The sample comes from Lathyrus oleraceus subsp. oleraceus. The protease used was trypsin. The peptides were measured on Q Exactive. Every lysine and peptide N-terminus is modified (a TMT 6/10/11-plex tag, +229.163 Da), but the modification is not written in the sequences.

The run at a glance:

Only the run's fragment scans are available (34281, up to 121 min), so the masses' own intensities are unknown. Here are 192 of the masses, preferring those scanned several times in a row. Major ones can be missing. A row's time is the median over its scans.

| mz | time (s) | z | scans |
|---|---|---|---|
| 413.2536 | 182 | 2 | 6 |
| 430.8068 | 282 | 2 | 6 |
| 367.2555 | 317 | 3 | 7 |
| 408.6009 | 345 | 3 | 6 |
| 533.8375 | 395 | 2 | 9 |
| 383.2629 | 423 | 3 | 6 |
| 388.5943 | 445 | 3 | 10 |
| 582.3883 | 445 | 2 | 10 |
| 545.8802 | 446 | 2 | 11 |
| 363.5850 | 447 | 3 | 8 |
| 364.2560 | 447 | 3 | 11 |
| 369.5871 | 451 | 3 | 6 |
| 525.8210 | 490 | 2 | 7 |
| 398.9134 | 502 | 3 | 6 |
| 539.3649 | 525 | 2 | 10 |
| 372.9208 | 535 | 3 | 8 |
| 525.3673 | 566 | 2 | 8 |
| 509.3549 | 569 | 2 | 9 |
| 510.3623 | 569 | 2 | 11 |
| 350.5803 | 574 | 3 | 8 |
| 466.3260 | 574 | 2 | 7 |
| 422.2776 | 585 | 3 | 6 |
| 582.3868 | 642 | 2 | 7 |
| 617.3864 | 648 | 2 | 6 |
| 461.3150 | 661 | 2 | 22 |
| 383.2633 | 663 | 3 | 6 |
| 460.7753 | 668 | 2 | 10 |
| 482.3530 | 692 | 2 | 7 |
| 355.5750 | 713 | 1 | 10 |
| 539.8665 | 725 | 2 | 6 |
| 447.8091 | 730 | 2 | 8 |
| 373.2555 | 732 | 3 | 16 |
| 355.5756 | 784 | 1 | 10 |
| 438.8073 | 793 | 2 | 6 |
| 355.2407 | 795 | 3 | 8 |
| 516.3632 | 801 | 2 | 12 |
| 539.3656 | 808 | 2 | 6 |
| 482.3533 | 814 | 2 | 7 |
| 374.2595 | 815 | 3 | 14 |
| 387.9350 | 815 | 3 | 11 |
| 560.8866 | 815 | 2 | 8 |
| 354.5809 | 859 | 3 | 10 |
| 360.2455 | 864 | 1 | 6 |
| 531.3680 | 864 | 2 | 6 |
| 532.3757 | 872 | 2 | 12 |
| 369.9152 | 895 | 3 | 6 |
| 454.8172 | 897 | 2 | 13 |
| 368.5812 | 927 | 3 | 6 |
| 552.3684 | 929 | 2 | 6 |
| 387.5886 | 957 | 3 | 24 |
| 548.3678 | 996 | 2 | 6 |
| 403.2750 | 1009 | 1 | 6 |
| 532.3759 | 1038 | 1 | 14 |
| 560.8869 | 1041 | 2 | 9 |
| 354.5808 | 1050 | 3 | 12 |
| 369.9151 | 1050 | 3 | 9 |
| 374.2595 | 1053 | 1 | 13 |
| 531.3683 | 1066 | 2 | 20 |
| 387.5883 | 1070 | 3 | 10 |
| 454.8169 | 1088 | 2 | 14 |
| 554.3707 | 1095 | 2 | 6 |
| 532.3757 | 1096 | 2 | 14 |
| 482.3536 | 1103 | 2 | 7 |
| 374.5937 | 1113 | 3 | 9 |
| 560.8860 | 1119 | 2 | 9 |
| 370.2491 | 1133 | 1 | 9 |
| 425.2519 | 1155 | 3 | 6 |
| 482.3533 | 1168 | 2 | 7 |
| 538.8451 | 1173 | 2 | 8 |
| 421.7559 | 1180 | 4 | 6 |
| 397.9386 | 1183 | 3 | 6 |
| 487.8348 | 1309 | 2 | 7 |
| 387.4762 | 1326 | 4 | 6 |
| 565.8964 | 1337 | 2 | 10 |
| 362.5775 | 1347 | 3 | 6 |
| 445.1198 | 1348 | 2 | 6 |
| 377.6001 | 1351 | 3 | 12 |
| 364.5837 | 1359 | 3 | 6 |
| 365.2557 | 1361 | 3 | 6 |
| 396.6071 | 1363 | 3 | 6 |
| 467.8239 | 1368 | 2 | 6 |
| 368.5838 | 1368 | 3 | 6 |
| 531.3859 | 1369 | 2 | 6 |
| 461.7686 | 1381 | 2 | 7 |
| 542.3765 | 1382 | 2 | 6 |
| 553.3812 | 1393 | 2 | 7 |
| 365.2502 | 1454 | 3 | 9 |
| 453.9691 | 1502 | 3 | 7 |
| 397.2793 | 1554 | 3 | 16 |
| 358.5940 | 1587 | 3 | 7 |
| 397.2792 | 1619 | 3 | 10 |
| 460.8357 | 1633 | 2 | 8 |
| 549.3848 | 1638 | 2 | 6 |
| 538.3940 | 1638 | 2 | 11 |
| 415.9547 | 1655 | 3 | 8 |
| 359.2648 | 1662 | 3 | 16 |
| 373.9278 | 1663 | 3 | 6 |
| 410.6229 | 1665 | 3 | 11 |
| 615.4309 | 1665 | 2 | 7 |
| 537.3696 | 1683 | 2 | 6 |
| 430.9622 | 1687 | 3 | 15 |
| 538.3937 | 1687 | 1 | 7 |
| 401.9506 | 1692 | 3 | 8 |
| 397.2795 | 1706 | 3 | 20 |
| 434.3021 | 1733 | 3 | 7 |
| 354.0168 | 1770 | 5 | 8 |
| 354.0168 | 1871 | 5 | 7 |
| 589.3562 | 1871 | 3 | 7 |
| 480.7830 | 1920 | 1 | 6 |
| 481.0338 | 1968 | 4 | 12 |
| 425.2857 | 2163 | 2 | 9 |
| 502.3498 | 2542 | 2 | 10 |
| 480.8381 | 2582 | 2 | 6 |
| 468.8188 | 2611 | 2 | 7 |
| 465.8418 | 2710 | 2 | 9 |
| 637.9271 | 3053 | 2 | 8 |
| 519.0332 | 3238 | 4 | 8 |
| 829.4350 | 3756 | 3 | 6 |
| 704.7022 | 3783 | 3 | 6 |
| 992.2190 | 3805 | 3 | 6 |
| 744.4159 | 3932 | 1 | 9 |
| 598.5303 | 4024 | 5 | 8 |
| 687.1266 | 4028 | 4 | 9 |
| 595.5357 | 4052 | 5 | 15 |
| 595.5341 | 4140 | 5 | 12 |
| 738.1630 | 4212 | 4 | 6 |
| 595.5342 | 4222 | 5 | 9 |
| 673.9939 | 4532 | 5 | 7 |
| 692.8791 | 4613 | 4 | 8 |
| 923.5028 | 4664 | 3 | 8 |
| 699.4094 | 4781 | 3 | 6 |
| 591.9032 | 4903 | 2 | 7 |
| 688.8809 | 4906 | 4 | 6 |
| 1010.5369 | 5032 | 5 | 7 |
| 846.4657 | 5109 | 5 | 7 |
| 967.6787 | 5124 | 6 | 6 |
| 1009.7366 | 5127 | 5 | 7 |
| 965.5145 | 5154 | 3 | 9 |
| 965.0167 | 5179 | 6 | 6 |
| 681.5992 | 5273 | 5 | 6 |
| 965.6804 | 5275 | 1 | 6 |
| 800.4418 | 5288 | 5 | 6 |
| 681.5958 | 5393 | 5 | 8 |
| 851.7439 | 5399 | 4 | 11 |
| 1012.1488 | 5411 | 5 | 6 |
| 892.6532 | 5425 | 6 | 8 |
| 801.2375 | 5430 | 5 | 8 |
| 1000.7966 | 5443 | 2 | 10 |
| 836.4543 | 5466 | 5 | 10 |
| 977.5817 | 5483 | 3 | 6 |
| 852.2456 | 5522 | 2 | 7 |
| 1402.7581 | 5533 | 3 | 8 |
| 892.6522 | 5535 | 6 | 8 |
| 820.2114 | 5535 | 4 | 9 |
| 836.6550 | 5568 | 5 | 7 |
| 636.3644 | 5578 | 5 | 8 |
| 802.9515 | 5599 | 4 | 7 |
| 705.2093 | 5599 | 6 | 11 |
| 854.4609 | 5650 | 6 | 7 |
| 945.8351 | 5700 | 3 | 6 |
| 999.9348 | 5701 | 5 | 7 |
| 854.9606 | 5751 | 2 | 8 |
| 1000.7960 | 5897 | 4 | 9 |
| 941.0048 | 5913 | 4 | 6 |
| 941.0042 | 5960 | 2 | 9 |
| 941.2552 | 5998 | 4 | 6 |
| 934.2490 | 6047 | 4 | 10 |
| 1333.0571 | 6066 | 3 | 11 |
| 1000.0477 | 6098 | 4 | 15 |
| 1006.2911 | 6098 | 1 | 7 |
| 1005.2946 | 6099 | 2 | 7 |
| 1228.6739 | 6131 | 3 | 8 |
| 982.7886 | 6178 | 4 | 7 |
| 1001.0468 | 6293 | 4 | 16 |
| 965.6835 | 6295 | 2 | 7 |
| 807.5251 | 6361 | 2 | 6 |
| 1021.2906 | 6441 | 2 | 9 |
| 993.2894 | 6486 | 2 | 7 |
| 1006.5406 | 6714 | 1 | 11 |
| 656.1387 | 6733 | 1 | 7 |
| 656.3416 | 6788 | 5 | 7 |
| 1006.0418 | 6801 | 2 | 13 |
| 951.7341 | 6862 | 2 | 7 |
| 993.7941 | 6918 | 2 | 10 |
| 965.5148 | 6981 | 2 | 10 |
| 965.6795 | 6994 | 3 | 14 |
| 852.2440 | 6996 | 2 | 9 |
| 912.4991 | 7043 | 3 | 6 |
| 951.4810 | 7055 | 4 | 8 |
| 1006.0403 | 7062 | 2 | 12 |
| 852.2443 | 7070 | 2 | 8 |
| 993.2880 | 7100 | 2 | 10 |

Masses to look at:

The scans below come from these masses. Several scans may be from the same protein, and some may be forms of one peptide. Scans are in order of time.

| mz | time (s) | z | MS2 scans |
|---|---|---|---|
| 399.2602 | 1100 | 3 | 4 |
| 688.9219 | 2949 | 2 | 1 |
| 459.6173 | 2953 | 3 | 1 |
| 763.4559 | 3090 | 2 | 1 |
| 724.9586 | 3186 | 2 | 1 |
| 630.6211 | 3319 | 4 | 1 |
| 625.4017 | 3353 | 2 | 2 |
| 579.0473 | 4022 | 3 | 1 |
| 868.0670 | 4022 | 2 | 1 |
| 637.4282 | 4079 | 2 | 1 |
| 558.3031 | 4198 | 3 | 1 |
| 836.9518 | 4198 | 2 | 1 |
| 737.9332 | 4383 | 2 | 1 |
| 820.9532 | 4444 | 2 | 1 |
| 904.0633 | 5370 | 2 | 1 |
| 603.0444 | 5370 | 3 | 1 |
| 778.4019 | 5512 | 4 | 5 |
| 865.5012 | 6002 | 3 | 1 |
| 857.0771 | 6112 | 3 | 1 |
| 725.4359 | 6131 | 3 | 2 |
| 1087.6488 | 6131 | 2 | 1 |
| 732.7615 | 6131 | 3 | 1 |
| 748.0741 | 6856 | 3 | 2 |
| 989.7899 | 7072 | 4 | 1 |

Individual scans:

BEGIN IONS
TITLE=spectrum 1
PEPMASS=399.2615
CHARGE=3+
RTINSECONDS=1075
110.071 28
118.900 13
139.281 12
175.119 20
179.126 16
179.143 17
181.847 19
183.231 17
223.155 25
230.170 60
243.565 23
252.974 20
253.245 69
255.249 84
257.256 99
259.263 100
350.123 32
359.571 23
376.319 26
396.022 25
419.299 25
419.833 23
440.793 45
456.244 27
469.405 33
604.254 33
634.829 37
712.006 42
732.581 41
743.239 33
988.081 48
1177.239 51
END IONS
Matches: unidentified

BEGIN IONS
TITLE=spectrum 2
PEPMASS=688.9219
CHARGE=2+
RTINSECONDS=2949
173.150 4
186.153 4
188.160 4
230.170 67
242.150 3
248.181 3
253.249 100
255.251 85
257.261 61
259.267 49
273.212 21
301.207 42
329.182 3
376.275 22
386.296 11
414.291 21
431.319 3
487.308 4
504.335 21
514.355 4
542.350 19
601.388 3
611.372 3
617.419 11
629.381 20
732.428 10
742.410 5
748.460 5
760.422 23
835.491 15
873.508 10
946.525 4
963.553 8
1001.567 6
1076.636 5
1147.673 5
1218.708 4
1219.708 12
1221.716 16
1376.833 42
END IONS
Matches:
1. AIQSMIQK, 0.99
From: Ubiquitin carboxyl-terminal hydrolase (KIW84_042275, A0A9D4XC05)
Fragment matches: whole tag at 230.170, a1 at 273.212, b1 at 301.207, internal IQS at 329.182, y1 at 376.275, a2 at 386.296, b2 at 414.291, y2-NH3 at 487.308, y2 at 504.335, a3 at 514.355, b3 at 542.350, a4 at 601.388, b4-H2O at 611.372, y3 at 617.419, b4 at 629.381, a5 at 732.428, b5-H2O at 742.410, y4 at 748.460, b5 at 760.422, y5 at 835.491, b6 at 873.508, y6-NH3 at 946.525, y6 at 963.553, b7 at 1001.567, y7 at 1076.636, precursor at 1376.833

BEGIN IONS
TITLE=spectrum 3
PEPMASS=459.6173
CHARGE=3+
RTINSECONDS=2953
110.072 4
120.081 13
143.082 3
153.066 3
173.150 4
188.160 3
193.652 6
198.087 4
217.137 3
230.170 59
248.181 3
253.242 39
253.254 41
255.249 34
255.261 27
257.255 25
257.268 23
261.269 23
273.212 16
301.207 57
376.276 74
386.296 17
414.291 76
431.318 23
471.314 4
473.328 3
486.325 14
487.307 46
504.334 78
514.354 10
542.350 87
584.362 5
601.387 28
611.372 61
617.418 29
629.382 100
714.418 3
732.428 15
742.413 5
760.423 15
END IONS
The same neutral mass as scan 2, at another charge and at about the same time. The peaks in common include that scan's b1, b2, b3, b4, b5, y1, y2 and y3.
Matches:
1. AIQSMIQK, 0.99
From: Ubiquitin carboxyl-terminal hydrolase (KIW84_042275, A0A9D4XC05)
Fragment matches: whole tag at 230.170, a1 at 273.212, b1 at 301.207, y1 at 376.276, a2 at 386.296, b2 at 414.291, y2-H2O at 486.325, y2-NH3 at 487.307, y2 at 504.334, a3 at 514.354, b3 at 542.350, a4 at 601.387, b4-H2O at 611.372, y3 at 617.418, b4 at 629.382, a5 at 732.428, b5-H2O at 742.413, b5 at 760.423

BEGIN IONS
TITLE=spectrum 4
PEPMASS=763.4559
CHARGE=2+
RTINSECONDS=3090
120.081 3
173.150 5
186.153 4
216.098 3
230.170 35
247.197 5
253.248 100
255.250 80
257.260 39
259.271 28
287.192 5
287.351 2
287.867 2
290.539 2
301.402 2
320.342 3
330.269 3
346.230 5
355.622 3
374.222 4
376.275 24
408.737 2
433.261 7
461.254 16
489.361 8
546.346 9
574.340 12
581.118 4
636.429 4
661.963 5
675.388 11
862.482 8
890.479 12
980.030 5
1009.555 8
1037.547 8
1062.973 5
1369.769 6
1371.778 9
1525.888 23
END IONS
Matches:
1. GSSITSQFIK, 0.99
From: ATP synthase subunit O, mitochondrial (KIW84_055786, A0A9D5AKD5)
Fragment matches: F immonium at 120.081, whole tag at 230.170, b1 at 287.192, a2 at 346.230, b2 at 374.222, y1 at 376.275, a3 at 433.261, b3 at 461.254, y2 at 489.361, a4 at 546.346, b4 at 574.340, y3 at 636.429, b5 at 675.388, a7 at 862.482, b7 at 890.479, a8 at 1009.555, b8 at 1037.547

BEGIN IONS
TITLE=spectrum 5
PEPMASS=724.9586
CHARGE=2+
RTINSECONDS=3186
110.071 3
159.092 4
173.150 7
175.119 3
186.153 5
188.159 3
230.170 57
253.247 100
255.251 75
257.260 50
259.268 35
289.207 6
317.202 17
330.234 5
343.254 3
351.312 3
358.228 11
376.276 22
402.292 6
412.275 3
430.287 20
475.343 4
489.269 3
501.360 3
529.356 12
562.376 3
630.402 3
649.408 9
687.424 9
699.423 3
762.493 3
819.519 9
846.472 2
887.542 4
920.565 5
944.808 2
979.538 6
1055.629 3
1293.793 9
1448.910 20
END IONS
Matches:
1. SLVTGISSVK, 0.99
From: alpha-amylase (KIW84_043901, A0A9D5AVA4)
Fragment matches: whole tag at 230.170, a1 at 289.207, b1 at 317.202, y1 at 376.276, a2 at 402.292, b2-H2O at 412.275, b2 at 430.287, y2 at 475.343, a3 at 501.360, b3 at 529.356, y3 at 562.376, b4 at 630.402, y4 at 649.408, b5 at 687.424, y5 at 762.493, y6 at 819.519, b7 at 887.542, y7 at 920.565, b9-H2O at 1055.629, precursor at 1448.910

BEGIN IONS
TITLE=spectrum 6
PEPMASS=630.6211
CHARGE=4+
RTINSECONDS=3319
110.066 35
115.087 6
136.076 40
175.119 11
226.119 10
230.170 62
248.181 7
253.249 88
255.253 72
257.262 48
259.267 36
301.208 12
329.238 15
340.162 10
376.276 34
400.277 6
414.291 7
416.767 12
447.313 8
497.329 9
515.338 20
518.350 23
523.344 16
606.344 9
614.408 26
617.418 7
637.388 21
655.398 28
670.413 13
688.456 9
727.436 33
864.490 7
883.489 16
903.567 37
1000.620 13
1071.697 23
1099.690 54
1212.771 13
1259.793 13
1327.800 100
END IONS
Matches:
1. SKGTAPVIDVTQHGFFK, 0.99
From: 60S ribosomal protein L27a-3 (KIW84_023057, A0A9D5B606)
Fragment matches: whole tag at 230.170, y1 at 376.276, b4^2 at 416.767, y2 at 523.344, b9-H2O^2 at 655.398, y3 at 670.413, y4 at 727.436, y5 at 864.490, b5 at 903.567, b6 at 1000.620, a7 at 1071.697, b7 at 1099.690, b8 at 1212.771, b9 at 1327.800

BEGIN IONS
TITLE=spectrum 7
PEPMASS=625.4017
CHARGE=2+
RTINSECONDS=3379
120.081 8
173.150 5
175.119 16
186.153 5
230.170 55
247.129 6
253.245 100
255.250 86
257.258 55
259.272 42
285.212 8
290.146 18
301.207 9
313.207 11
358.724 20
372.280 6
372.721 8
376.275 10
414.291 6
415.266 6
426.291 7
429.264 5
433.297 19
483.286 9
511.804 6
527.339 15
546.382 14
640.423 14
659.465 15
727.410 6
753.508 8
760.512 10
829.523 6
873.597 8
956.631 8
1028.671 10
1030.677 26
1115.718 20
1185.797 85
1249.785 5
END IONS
Matches:
1. M[+15.9949]LTLLGK, 0.90
From: Reticulon-like protein (KIW84_024830, A0A9D5B868)
Fragment matches: whole tag at 230.170, y1 at 376.275, b2-CH4SO at 426.291, y2 at 433.297, b3-CH4SO at 527.339, y3 at 546.382, b4-CH4SO at 640.423, y4 at 659.465, b5-CH4SO at 753.508, y5 at 760.512, y6 at 873.597

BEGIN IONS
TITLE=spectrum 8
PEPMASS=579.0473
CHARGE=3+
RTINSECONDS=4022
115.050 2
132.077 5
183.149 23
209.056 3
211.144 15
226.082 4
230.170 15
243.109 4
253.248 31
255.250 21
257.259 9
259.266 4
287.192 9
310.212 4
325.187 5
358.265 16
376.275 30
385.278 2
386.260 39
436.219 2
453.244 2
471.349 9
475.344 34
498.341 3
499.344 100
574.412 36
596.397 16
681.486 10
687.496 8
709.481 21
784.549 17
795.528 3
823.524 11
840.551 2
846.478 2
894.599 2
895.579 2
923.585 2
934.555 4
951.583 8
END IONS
Matches:
1. GVLPINQPIVVK, 0.99
From: 60S ribosomal protein L27a-3 (KIW84_023057, A0A9D5B606)
Fragment matches: internal LP-CO at 183.149, internal LP at 211.144, whole tag at 230.170, internal NQ at 243.109, b1 at 287.192, internal VLP at 310.212, internal PIN at 325.187, a2 at 358.265, y1 at 376.275, b2 at 386.260, internal PINQ at 453.244, a3 at 471.349, y2 at 475.344, b3 at 499.344, y3 at 574.412, b4 at 596.397, a5 at 681.486, y4 at 687.496, b5 at 709.481, y5 at 784.549, a6 at 795.528, b6 at 823.524, y6-NH3 at 895.579, a7 at 923.585, b7-NH3 at 934.555, b7 at 951.583

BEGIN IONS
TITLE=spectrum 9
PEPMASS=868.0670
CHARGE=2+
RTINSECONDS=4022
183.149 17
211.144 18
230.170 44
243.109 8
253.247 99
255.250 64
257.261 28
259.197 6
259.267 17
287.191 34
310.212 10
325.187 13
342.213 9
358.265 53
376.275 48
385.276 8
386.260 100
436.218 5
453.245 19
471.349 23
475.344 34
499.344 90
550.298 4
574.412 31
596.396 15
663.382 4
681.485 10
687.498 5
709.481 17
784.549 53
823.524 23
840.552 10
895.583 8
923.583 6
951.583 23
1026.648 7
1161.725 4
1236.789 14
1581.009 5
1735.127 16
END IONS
The same neutral mass as scan 8, at another charge and at about the same time. Shared peaks include that scan's b5, b6, b7, y1, y2, y3, y4 and y5.
Matches:
1. GVLPINQPIVVK, 0.99
From: 60S ribosomal protein L27a-3 (KIW84_023057, A0A9D5B606)
Fragment matches: internal LP-CO at 183.149, internal LP at 211.144, whole tag at 230.170, internal NQ at 243.109, a1 at 259.197, b1 at 287.191, internal VLP at 310.212, internal PIN at 325.187, a2 at 358.265, y1 at 376.275, b2 at 386.260, internal PINQ at 453.245, a3 at 471.349, y2 at 475.344, b3 at 499.344, internal PINQP at 550.298, y3 at 574.412, b4 at 596.396, internal PINQPI at 663.382, a5 at 681.485, y4 at 687.498, b5 at 709.481, y5 at 784.549, b6 at 823.524, y6-NH3 at 895.583, a7 at 923.583, b7 at 951.583, y7 at 1026.648, b9 at 1161.725, y9 at 1236.789, precursor at 1735.127

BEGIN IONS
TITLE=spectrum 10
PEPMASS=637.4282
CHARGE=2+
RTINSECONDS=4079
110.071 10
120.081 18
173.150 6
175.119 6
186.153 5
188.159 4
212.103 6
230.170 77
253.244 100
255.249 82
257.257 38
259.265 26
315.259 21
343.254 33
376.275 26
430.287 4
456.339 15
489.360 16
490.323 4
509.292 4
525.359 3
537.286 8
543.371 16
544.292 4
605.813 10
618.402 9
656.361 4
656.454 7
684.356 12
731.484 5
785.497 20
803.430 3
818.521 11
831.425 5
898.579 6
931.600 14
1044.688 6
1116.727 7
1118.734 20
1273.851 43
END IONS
Matches:
1. LLSLELK, 0.99
From: Reticulon-like protein (KIW84_024830, A0A9D5B868)
Fragment matches: whole tag at 230.170, a1 at 315.259, b1 at 343.254, y1 at 376.275, b2 at 456.339, y2 at 489.360, b3-H2O at 525.359, b3 at 543.371, y3 at 618.402, b4 at 656.454, y4 at 731.484, b5 at 785.497, y5 at 818.521, b6 at 898.579, y6 at 931.600, precursor at 1273.851

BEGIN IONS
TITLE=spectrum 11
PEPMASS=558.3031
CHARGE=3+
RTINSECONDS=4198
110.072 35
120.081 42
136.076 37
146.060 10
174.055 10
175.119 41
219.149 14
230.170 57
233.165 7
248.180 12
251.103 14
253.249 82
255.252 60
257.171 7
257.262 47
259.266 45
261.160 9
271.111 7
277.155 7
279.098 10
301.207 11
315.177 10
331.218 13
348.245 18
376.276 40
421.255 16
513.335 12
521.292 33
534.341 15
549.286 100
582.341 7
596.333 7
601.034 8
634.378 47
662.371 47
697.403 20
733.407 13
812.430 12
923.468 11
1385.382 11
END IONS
Matches:
1. TW[+31.9898]LAQDYLFVR, 0.90
From: aminopyrimidine aminohydrolase (KIW84_040874, A0A9D4X6M2)
Fragment matches: F immonium at 120.081, Y immonium at 136.076, y1 at 175.119, whole tag at 230.170, internal LF-CO at 233.165, internal DY-CO at 251.103, internal LF at 261.160, internal YL at 277.155, internal DY at 279.098, b1 at 331.218, y3 at 421.255, a2 at 521.292, y4 at 534.341, b2 at 549.286, a3 at 634.378, b3 at 662.371, y5 at 697.403, b4 at 733.407, y6 at 812.430, y7-NH3 at 923.468

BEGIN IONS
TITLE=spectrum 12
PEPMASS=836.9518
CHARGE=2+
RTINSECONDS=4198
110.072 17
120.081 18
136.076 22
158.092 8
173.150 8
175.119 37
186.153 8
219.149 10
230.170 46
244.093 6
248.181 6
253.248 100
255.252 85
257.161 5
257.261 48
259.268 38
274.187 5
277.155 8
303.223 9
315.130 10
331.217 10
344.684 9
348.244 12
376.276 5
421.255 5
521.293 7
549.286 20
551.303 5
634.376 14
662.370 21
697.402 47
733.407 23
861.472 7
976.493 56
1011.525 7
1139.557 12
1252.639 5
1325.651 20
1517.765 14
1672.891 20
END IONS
The same neutral mass as scan 11, in a different charge state and at about the same time. Shared peaks include that scan's b1, b2, b3, b4, y1, y3 and y5.
Matches:
1. TW[+31.9898]LAQDYLFVR, 0.90
From: aminopyrimidine aminohydrolase (KIW84_040874, A0A9D4X6M2)
Fragment matches: F immonium at 120.081, Y immonium at 136.076, y1-NH3 at 158.092, y1 at 175.119, whole tag at 230.170, internal QD at 244.093, y2-NH3 at 257.161, y2 at 274.187, internal YL at 277.155, a1 at 303.223, internal AQD at 315.130, b1 at 331.217, y3 at 421.255, a2 at 521.293, b2 at 549.286, a3 at 634.376, b3 at 662.370, y5 at 697.402, b4 at 733.407, b5 at 861.472, b6 at 976.493, y8 at 1011.525, b7 at 1139.557, b8 at 1252.639, y10-NH3 at 1325.651, precursor at 1672.891

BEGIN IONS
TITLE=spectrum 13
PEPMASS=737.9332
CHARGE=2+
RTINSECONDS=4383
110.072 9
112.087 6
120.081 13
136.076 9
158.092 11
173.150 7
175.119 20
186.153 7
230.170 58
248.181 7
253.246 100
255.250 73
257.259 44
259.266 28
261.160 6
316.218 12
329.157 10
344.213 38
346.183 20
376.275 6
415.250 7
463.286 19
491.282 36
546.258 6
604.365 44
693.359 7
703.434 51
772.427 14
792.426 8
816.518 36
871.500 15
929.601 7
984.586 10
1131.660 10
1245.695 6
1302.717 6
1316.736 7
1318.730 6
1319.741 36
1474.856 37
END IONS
Matches:
1. NFLVLLAENGR, 0.99
From: ATP synthase subunit O, mitochondrial (KIW84_055786, A0A9D5AKD5)
Fragment matches: R-NH3 immonium at 112.087, F immonium at 120.081, y1-NH3 at 158.092, y1 at 175.119, whole tag at 230.170, internal FL at 261.160, a1 at 316.218, y3-NH3 at 329.157, b1 at 344.213, y3 at 346.183, a2 at 463.286, b2 at 491.282, y5 at 546.258, b3 at 604.365, b4 at 703.434, y7 at 772.427, b5 at 816.518, y8 at 871.500, b6 at 929.601, y9 at 984.586, y10 at 1131.660, precursor at 1474.856

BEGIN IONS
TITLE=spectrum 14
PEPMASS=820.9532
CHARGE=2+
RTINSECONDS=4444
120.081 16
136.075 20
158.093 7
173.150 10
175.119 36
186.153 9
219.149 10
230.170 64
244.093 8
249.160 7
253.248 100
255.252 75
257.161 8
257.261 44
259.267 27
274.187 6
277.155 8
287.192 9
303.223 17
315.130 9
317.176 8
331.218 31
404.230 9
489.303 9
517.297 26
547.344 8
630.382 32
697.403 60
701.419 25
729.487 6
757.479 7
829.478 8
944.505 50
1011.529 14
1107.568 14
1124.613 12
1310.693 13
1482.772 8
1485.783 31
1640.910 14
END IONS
Against scan 11, the neutral mass is about 32.00 Da lighter. Recurring here: scan 11's b1, y1 and y5. Moved by the same mass: that scan's b2 to 517.297, b3 to 630.382, b4 to 701.419.
Matches:
1. TWLAQDYLFVR, 0.99
From: aminopyrimidine aminohydrolase (KIW84_040874, A0A9D4X6M2)
Fragment matches: F immonium at 120.081, Y immonium at 136.075, y1-NH3 at 158.093, y1 at 175.119, whole tag at 230.170, internal QD at 244.093, internal YL-CO at 249.160, y2-NH3 at 257.161, y2 at 274.187, internal YL at 277.155, a1 at 303.223, internal AQD at 315.130, b1 at 331.218, y3-NH3 at 404.230, a2 at 489.303, b2 at 517.297, b3 at 630.382, y5 at 697.403, b4 at 701.419, b5 at 829.478, b6 at 944.505, y8 at 1011.529, b7 at 1107.568, y9 at 1124.613, y10 at 1310.693, precursor at 1640.910

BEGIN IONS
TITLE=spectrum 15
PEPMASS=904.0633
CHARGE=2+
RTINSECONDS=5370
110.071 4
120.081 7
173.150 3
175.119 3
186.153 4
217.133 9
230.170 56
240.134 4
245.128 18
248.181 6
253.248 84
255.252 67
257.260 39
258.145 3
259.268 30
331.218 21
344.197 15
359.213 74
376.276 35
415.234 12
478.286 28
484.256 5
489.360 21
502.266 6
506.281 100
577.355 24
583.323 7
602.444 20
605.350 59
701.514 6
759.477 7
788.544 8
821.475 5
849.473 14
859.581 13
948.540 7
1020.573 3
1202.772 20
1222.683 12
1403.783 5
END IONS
Matches:
1. EFVPFVASVLIK, 0.99
From: aminopyrimidine aminohydrolase (KIW84_040874, A0A9D4X6M2)
Fragment matches: F immonium at 120.081, internal PF-CO at 217.133, whole tag at 230.170, internal VAS-H2O at 240.134, internal PF at 245.128, internal VAS at 258.145, a1 at 331.218, internal FVP at 344.197, b1 at 359.213, y1 at 376.276, internal PFVA at 415.234, a2 at 478.286, y2 at 489.360, internal PFVAS at 502.266, b2 at 506.281, a3 at 577.355, y3 at 602.444, b3 at 605.350, y4 at 701.514, y5 at 788.544, a5 at 821.475, b5 at 849.473, y6 at 859.581, b6 at 948.540, y9 at 1202.772

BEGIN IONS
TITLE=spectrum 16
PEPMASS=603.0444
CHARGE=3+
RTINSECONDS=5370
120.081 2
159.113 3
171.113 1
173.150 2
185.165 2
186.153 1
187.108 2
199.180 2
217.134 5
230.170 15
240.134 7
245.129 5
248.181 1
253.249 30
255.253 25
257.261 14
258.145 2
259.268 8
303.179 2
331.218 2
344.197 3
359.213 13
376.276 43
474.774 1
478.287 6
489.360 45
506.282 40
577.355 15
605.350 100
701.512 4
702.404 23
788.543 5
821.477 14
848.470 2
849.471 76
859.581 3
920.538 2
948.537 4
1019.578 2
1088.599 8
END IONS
Same neutral mass as scan 15, in a different charge state and at about the same time. The peaks in common include that scan's b3, b5, b6, y1, y2, y4, y5 and y6.
Matches:
1. EFVPFVASVLIK, 0.99
From: aminopyrimidine aminohydrolase (KIW84_040874, A0A9D4X6M2)
Fragment matches: F immonium at 120.081, internal SV-CO at 159.113, internal VA at 171.113, internal SV at 187.108, internal PF-CO at 217.134, whole tag at 230.170, internal VAS-H2O at 240.134, internal PF at 245.129, internal VAS at 258.145, a1 at 331.218, internal FVP at 344.197, b1 at 359.213, y1 at 376.276, a2 at 478.287, y2 at 489.360, b2 at 506.282, a3 at 577.355, b3 at 605.350, y4 at 701.512, b4 at 702.404, y5 at 788.543, a5 at 821.477, b5 at 849.471, y6 at 859.581, a6 at 920.538, b6 at 948.537, b7 at 1019.578, b8-H2O at 1088.599

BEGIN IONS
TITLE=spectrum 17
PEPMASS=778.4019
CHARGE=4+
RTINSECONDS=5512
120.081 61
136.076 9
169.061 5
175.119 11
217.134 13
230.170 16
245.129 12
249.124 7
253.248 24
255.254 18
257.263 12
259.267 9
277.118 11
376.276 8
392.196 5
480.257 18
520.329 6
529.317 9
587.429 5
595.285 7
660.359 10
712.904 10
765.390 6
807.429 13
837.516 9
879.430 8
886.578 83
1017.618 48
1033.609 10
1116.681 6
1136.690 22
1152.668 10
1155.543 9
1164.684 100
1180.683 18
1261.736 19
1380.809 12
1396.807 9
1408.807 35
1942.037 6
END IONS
Matches:
1. KAEVVFLSIVEHEVEFWN[+0.9840]MSSGN, 0.25
2. KAEVVFLSIVEHEVEFWNMSSGN[+0.9840], 0.10
3. KAEVVFLSIVEHEVEFWNMSSGN picked at isotope +1, 0.05
From: aminopyrimidine aminohydrolase (KIW84_040874, A0A9D4X6M2), if the peptide is right
Fragment matches (top candidate): F immonium at 120.081, whole tag at 230.170, y3 at 277.118, b1 at 587.429, b11^2 at 837.516, b4 at 886.578

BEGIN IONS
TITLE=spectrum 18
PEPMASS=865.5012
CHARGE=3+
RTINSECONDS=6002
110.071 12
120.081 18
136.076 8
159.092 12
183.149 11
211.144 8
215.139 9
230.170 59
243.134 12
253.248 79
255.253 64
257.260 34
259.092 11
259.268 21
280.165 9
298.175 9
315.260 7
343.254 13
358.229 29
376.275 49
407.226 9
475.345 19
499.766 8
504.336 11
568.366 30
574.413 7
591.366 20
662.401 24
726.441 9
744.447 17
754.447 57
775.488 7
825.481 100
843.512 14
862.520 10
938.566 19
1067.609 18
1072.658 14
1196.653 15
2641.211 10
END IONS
Matches:
1. QPLWAIEELVNPLSLASQK, 0.99
From: RINT1-like protein MAG2 (KIW84_034513, A0A9D4Y0I8)
Fragment matches: W immonium at 159.092, internal PL-CO at 183.149, internal PL at 211.144, internal IE-CO at 215.139, whole tag at 230.170, internal IE at 243.134, internal EE at 259.092, internal PLS-H2O at 280.165, internal PLS at 298.175, b1 at 358.229, y1 at 376.275, y2 at 504.336, b3 at 568.366, y3 at 591.366, y4 at 662.401, b4 at 754.447, y5 at 775.488, b5 at 825.481, y6 at 862.520, b6 at 938.566, b7 at 1067.609, y8 at 1072.658, b8 at 1196.653

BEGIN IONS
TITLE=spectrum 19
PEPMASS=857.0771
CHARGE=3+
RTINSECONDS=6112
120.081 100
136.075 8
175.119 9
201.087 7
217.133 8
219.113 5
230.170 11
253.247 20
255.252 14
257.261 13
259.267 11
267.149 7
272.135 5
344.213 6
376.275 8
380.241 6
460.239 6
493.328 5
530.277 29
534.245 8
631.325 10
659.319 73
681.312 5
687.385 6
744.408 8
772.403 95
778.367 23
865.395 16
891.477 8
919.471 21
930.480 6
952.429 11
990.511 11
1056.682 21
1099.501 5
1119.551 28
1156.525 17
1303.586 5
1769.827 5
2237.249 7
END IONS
Matches:
1. NADEIFAEFFGFSSPFGGMGGR, 0.99
From: J domain-containing protein (KIW84_073746, A0A9D4VPH3)
Fragment matches: F immonium at 120.081, y1 at 175.119, internal AE at 201.087, internal FA at 219.113, whole tag at 230.170, y3-NH3 at 272.135, b1 at 344.213, b3 at 530.277, y6 at 534.245, a4 at 631.325, b4 at 659.319, y7 at 681.312, a5 at 744.408, b5 at 772.403, y8 at 778.367, y9 at 865.395, a6 at 891.477, b6 at 919.471, y10 at 952.429, b7 at 990.511, y11 at 1099.501, b8 at 1119.551, y12 at 1156.525, y13 at 1303.586

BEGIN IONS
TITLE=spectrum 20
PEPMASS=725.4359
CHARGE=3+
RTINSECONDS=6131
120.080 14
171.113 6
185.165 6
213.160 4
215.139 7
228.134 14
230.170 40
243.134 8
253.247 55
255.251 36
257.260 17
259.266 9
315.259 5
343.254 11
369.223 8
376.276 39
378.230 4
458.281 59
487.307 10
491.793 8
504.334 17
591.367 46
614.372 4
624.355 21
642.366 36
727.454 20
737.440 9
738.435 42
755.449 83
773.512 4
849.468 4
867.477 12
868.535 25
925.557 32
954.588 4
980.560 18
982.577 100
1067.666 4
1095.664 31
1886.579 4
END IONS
Matches:
1. IDPSILGGLVLEFSQK, 0.99
From: ATP synthase subunit O, mitochondrial (KIW84_055786, A0A9D5AKD5)
Fragment matches: F immonium at 120.080, internal LG at 171.113, internal LV-CO at 185.165, internal LV at 213.160, internal LE-CO at 215.139, internal LGG at 228.134, whole tag at 230.170, internal LE at 243.134, a1 at 315.259, b1 at 343.254, y1 at 376.276, b2 at 458.281, y2-NH3 at 487.307, y2 at 504.334, y3 at 591.367, a4 at 614.372, b4-H2O at 624.355, b4 at 642.366, a5 at 727.454, b5-H2O at 737.440, y4 at 738.435, b5 at 755.449, y5-H2O at 849.468, y5 at 867.477, b6 at 868.535, b7 at 925.557, a8 at 954.588, y6 at 980.560, b8 at 982.577, a9 at 1067.666, b9 at 1095.664

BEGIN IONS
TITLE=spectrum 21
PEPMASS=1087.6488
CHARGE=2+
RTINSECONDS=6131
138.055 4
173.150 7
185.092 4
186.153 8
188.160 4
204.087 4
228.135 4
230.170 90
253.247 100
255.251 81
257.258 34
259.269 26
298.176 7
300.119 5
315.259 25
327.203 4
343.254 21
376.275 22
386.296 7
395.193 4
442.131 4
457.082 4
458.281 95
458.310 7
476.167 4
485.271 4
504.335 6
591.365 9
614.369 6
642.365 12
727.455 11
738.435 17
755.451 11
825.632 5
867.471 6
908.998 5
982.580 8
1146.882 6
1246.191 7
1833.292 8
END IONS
Same neutral mass as scan 20, in a different charge state and at about the same time. Recurring here: that scan's b4, b5, b8, y1, y2, y3, y4 and y5.
Matches:
1. IDPSILGGLVLEFSQK, 0.99
From: ATP synthase subunit O, mitochondrial (KIW84_055786, A0A9D5AKD5)
Fragment matches: internal LGG at 228.135, whole tag at 230.170, internal PSI at 298.176, internal DPS at 300.119, a1 at 315.259, internal GGLV at 327.203, b1 at 343.254, y1 at 376.275, b2 at 458.281, y2 at 504.335, y3 at 591.365, a4 at 614.369, b4 at 642.365, a5 at 727.455, y4 at 738.435, b5 at 755.451, y5 at 867.471, b8 at 982.580

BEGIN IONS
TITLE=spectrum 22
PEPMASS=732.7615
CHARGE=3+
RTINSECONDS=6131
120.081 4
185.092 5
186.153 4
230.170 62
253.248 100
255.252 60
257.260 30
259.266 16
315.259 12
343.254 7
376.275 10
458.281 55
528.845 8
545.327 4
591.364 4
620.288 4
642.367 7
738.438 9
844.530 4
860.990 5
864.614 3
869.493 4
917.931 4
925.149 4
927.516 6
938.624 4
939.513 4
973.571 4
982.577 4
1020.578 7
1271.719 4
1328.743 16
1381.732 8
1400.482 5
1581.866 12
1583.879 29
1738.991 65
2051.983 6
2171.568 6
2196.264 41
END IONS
Compared with scan 20, this peptide measures about 21.98 Da heavier. Shared peaks include scan 20's b1, b2, b4, b8, y1, y3 and y4.
Matches:
1. IDPSILGGLVLEFSQK plus a sodium ion in place of a proton (+21.982 Da), site not determined, 0.90
From: ATP synthase subunit O, mitochondrial (KIW84_055786, A0A9D5AKD5)
Fragment matches: F immonium at 120.081, whole tag at 230.170, a1 at 315.259, b1 at 343.254, y1 at 376.275, b2 at 458.281, y3 at 591.364, b4 at 642.367, y4 at 738.438, y14-H2O^2 at 860.990, y15^2 at 927.516, b8 at 982.577, y9 at 1271.719, y10 at 1328.743, y14 at 1738.991, precursor at 2196.264

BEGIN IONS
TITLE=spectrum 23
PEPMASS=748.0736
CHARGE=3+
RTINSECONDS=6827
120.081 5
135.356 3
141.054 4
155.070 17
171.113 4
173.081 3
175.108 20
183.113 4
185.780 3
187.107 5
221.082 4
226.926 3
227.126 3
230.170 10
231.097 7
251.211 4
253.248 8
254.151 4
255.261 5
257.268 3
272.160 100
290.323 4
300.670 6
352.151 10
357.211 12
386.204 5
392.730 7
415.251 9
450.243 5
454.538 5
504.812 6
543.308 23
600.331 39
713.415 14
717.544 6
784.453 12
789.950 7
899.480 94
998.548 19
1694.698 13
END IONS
Matches:
1. GAANGIAMTMMSIFKAIG, 0.60
From: Glutathione peroxidase (KIW84_052720, A0A9D5AFL5), if the peptide is right
Fragment matches: F immonium at 120.081, y2-H2O at 171.113, whole tag at 230.170, b4 at 543.308, b5 at 600.331, b6 at 713.415, b7 at 784.453, b9-H2O at 998.548

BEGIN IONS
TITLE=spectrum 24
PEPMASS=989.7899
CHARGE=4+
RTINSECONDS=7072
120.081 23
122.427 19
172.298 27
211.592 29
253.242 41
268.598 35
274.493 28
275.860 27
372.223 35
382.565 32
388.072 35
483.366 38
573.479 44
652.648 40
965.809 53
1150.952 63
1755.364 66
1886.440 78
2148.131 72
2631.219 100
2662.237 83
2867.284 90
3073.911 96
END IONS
Matches: none found

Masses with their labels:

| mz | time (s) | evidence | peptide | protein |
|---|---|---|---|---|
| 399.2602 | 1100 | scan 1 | unlabelled | - |
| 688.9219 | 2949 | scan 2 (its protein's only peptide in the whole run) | AIQSMIQK | Ubiquitin carboxyl-terminal hydrolase (A0A9D4XC05) (rests on one peptide) |
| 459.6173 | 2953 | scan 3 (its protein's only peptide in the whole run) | AIQSMIQK | Ubiquitin carboxyl-terminal hydrolase (A0A9D4XC05) (rests on one peptide) |
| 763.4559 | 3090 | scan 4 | GSSITSQFIK | ATP synthase subunit O, mitochondrial (A0A9D5AKD5) |
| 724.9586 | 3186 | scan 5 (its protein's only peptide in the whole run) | SLVTGISSVK | alpha-amylase (A0A9D5AVA4) (rests on one peptide) |
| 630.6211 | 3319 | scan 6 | SKGTAPVIDVTQHGFFK | 60S ribosomal protein L27a-3 (A0A9D5B606) |
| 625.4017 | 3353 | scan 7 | M[+15.9949]LTLLGK | Reticulon-like protein (A0A9D5B868) |
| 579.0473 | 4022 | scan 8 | GVLPINQPIVVK | 60S ribosomal protein L27a-3 (A0A9D5B606) |
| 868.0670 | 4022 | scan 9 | GVLPINQPIVVK | 60S ribosomal protein L27a-3 (A0A9D5B606) |
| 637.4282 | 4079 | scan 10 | LLSLELK | Reticulon-like protein (A0A9D5B868) |
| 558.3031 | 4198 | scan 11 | TW[+31.9898]LAQDYLFVR | aminopyrimidine aminohydrolase (A0A9D4X6M2) |
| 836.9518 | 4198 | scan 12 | TW[+31.9898]LAQDYLFVR | aminopyrimidine aminohydrolase (A0A9D4X6M2) |
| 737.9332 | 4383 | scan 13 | NFLVLLAENGR | ATP synthase subunit O, mitochondrial (A0A9D5AKD5) |
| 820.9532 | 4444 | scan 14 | TWLAQDYLFVR | aminopyrimidine aminohydrolase (A0A9D4X6M2) |
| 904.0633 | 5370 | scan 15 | EFVPFVASVLIK | aminopyrimidine aminohydrolase (A0A9D4X6M2) |
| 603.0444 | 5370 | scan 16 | EFVPFVASVLIK | aminopyrimidine aminohydrolase (A0A9D4X6M2) |
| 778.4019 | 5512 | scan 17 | KAEVVFLSIVEHEVEFWN[+0.9840]MSSGN (only a guess) | aminopyrimidine aminohydrolase (A0A9D4X6M2), if the peptide is right |
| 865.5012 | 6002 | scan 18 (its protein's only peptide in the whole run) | QPLWAIEELVNPLSLASQK | RINT1-like protein MAG2 (A0A9D4Y0I8) (rests on one peptide) |
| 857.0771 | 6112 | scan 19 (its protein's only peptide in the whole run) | NADEIFAEFFGFSSPFGGMGGR | J domain-containing protein (A0A9D4VPH3) (rests on one peptide) |
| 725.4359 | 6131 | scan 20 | IDPSILGGLVLEFSQK | ATP synthase subunit O, mitochondrial (A0A9D5AKD5) |
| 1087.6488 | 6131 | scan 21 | IDPSILGGLVLEFSQK | ATP synthase subunit O, mitochondrial (A0A9D5AKD5) |
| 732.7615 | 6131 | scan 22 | IDPSILGGLVLEFSQK and a sodium ion in place of a proton (+21.982 Da), position not fixed by the fragments | ATP synthase subunit O, mitochondrial (A0A9D5AKD5) |
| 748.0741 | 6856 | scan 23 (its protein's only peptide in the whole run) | GAANGIAMTMMSIFKAIG (uncertain) | Glutathione peroxidase (A0A9D5AFL5), if the peptide is right (rests on one peptide) |
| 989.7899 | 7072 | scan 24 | unlabelled | - |

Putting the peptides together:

- Scans 4, 13, 20, 21 and 22: 3 peptides of ATP synthase subunit O, mitochondrial (KIW84_055786, A0A9D5AKD5). These scans cover residues 97-106, 134-144 and 204-219 of its 244 residues.
- Scans 6, 8 and 9: 2 peptides of 60S ribosomal protein L27a-3 (KIW84_023057, A0A9D5B606). These scans cover residues 93-109 and 114-125 of its 148 residues.
- Scans 7 and 10: 2 peptides of Reticulon-like protein (KIW84_024830, A0A9D5B868). These scans cover residues 108-114 and 119-125 of its 240 residues.
- Scans 11, 12, 14, 15 and 16: 2 peptides of aminopyrimidine aminohydrolase (KIW84_040874, A0A9D4X6M2). These scans cover residues 45-67 of its 224 residues. Scan 17 may belong here too.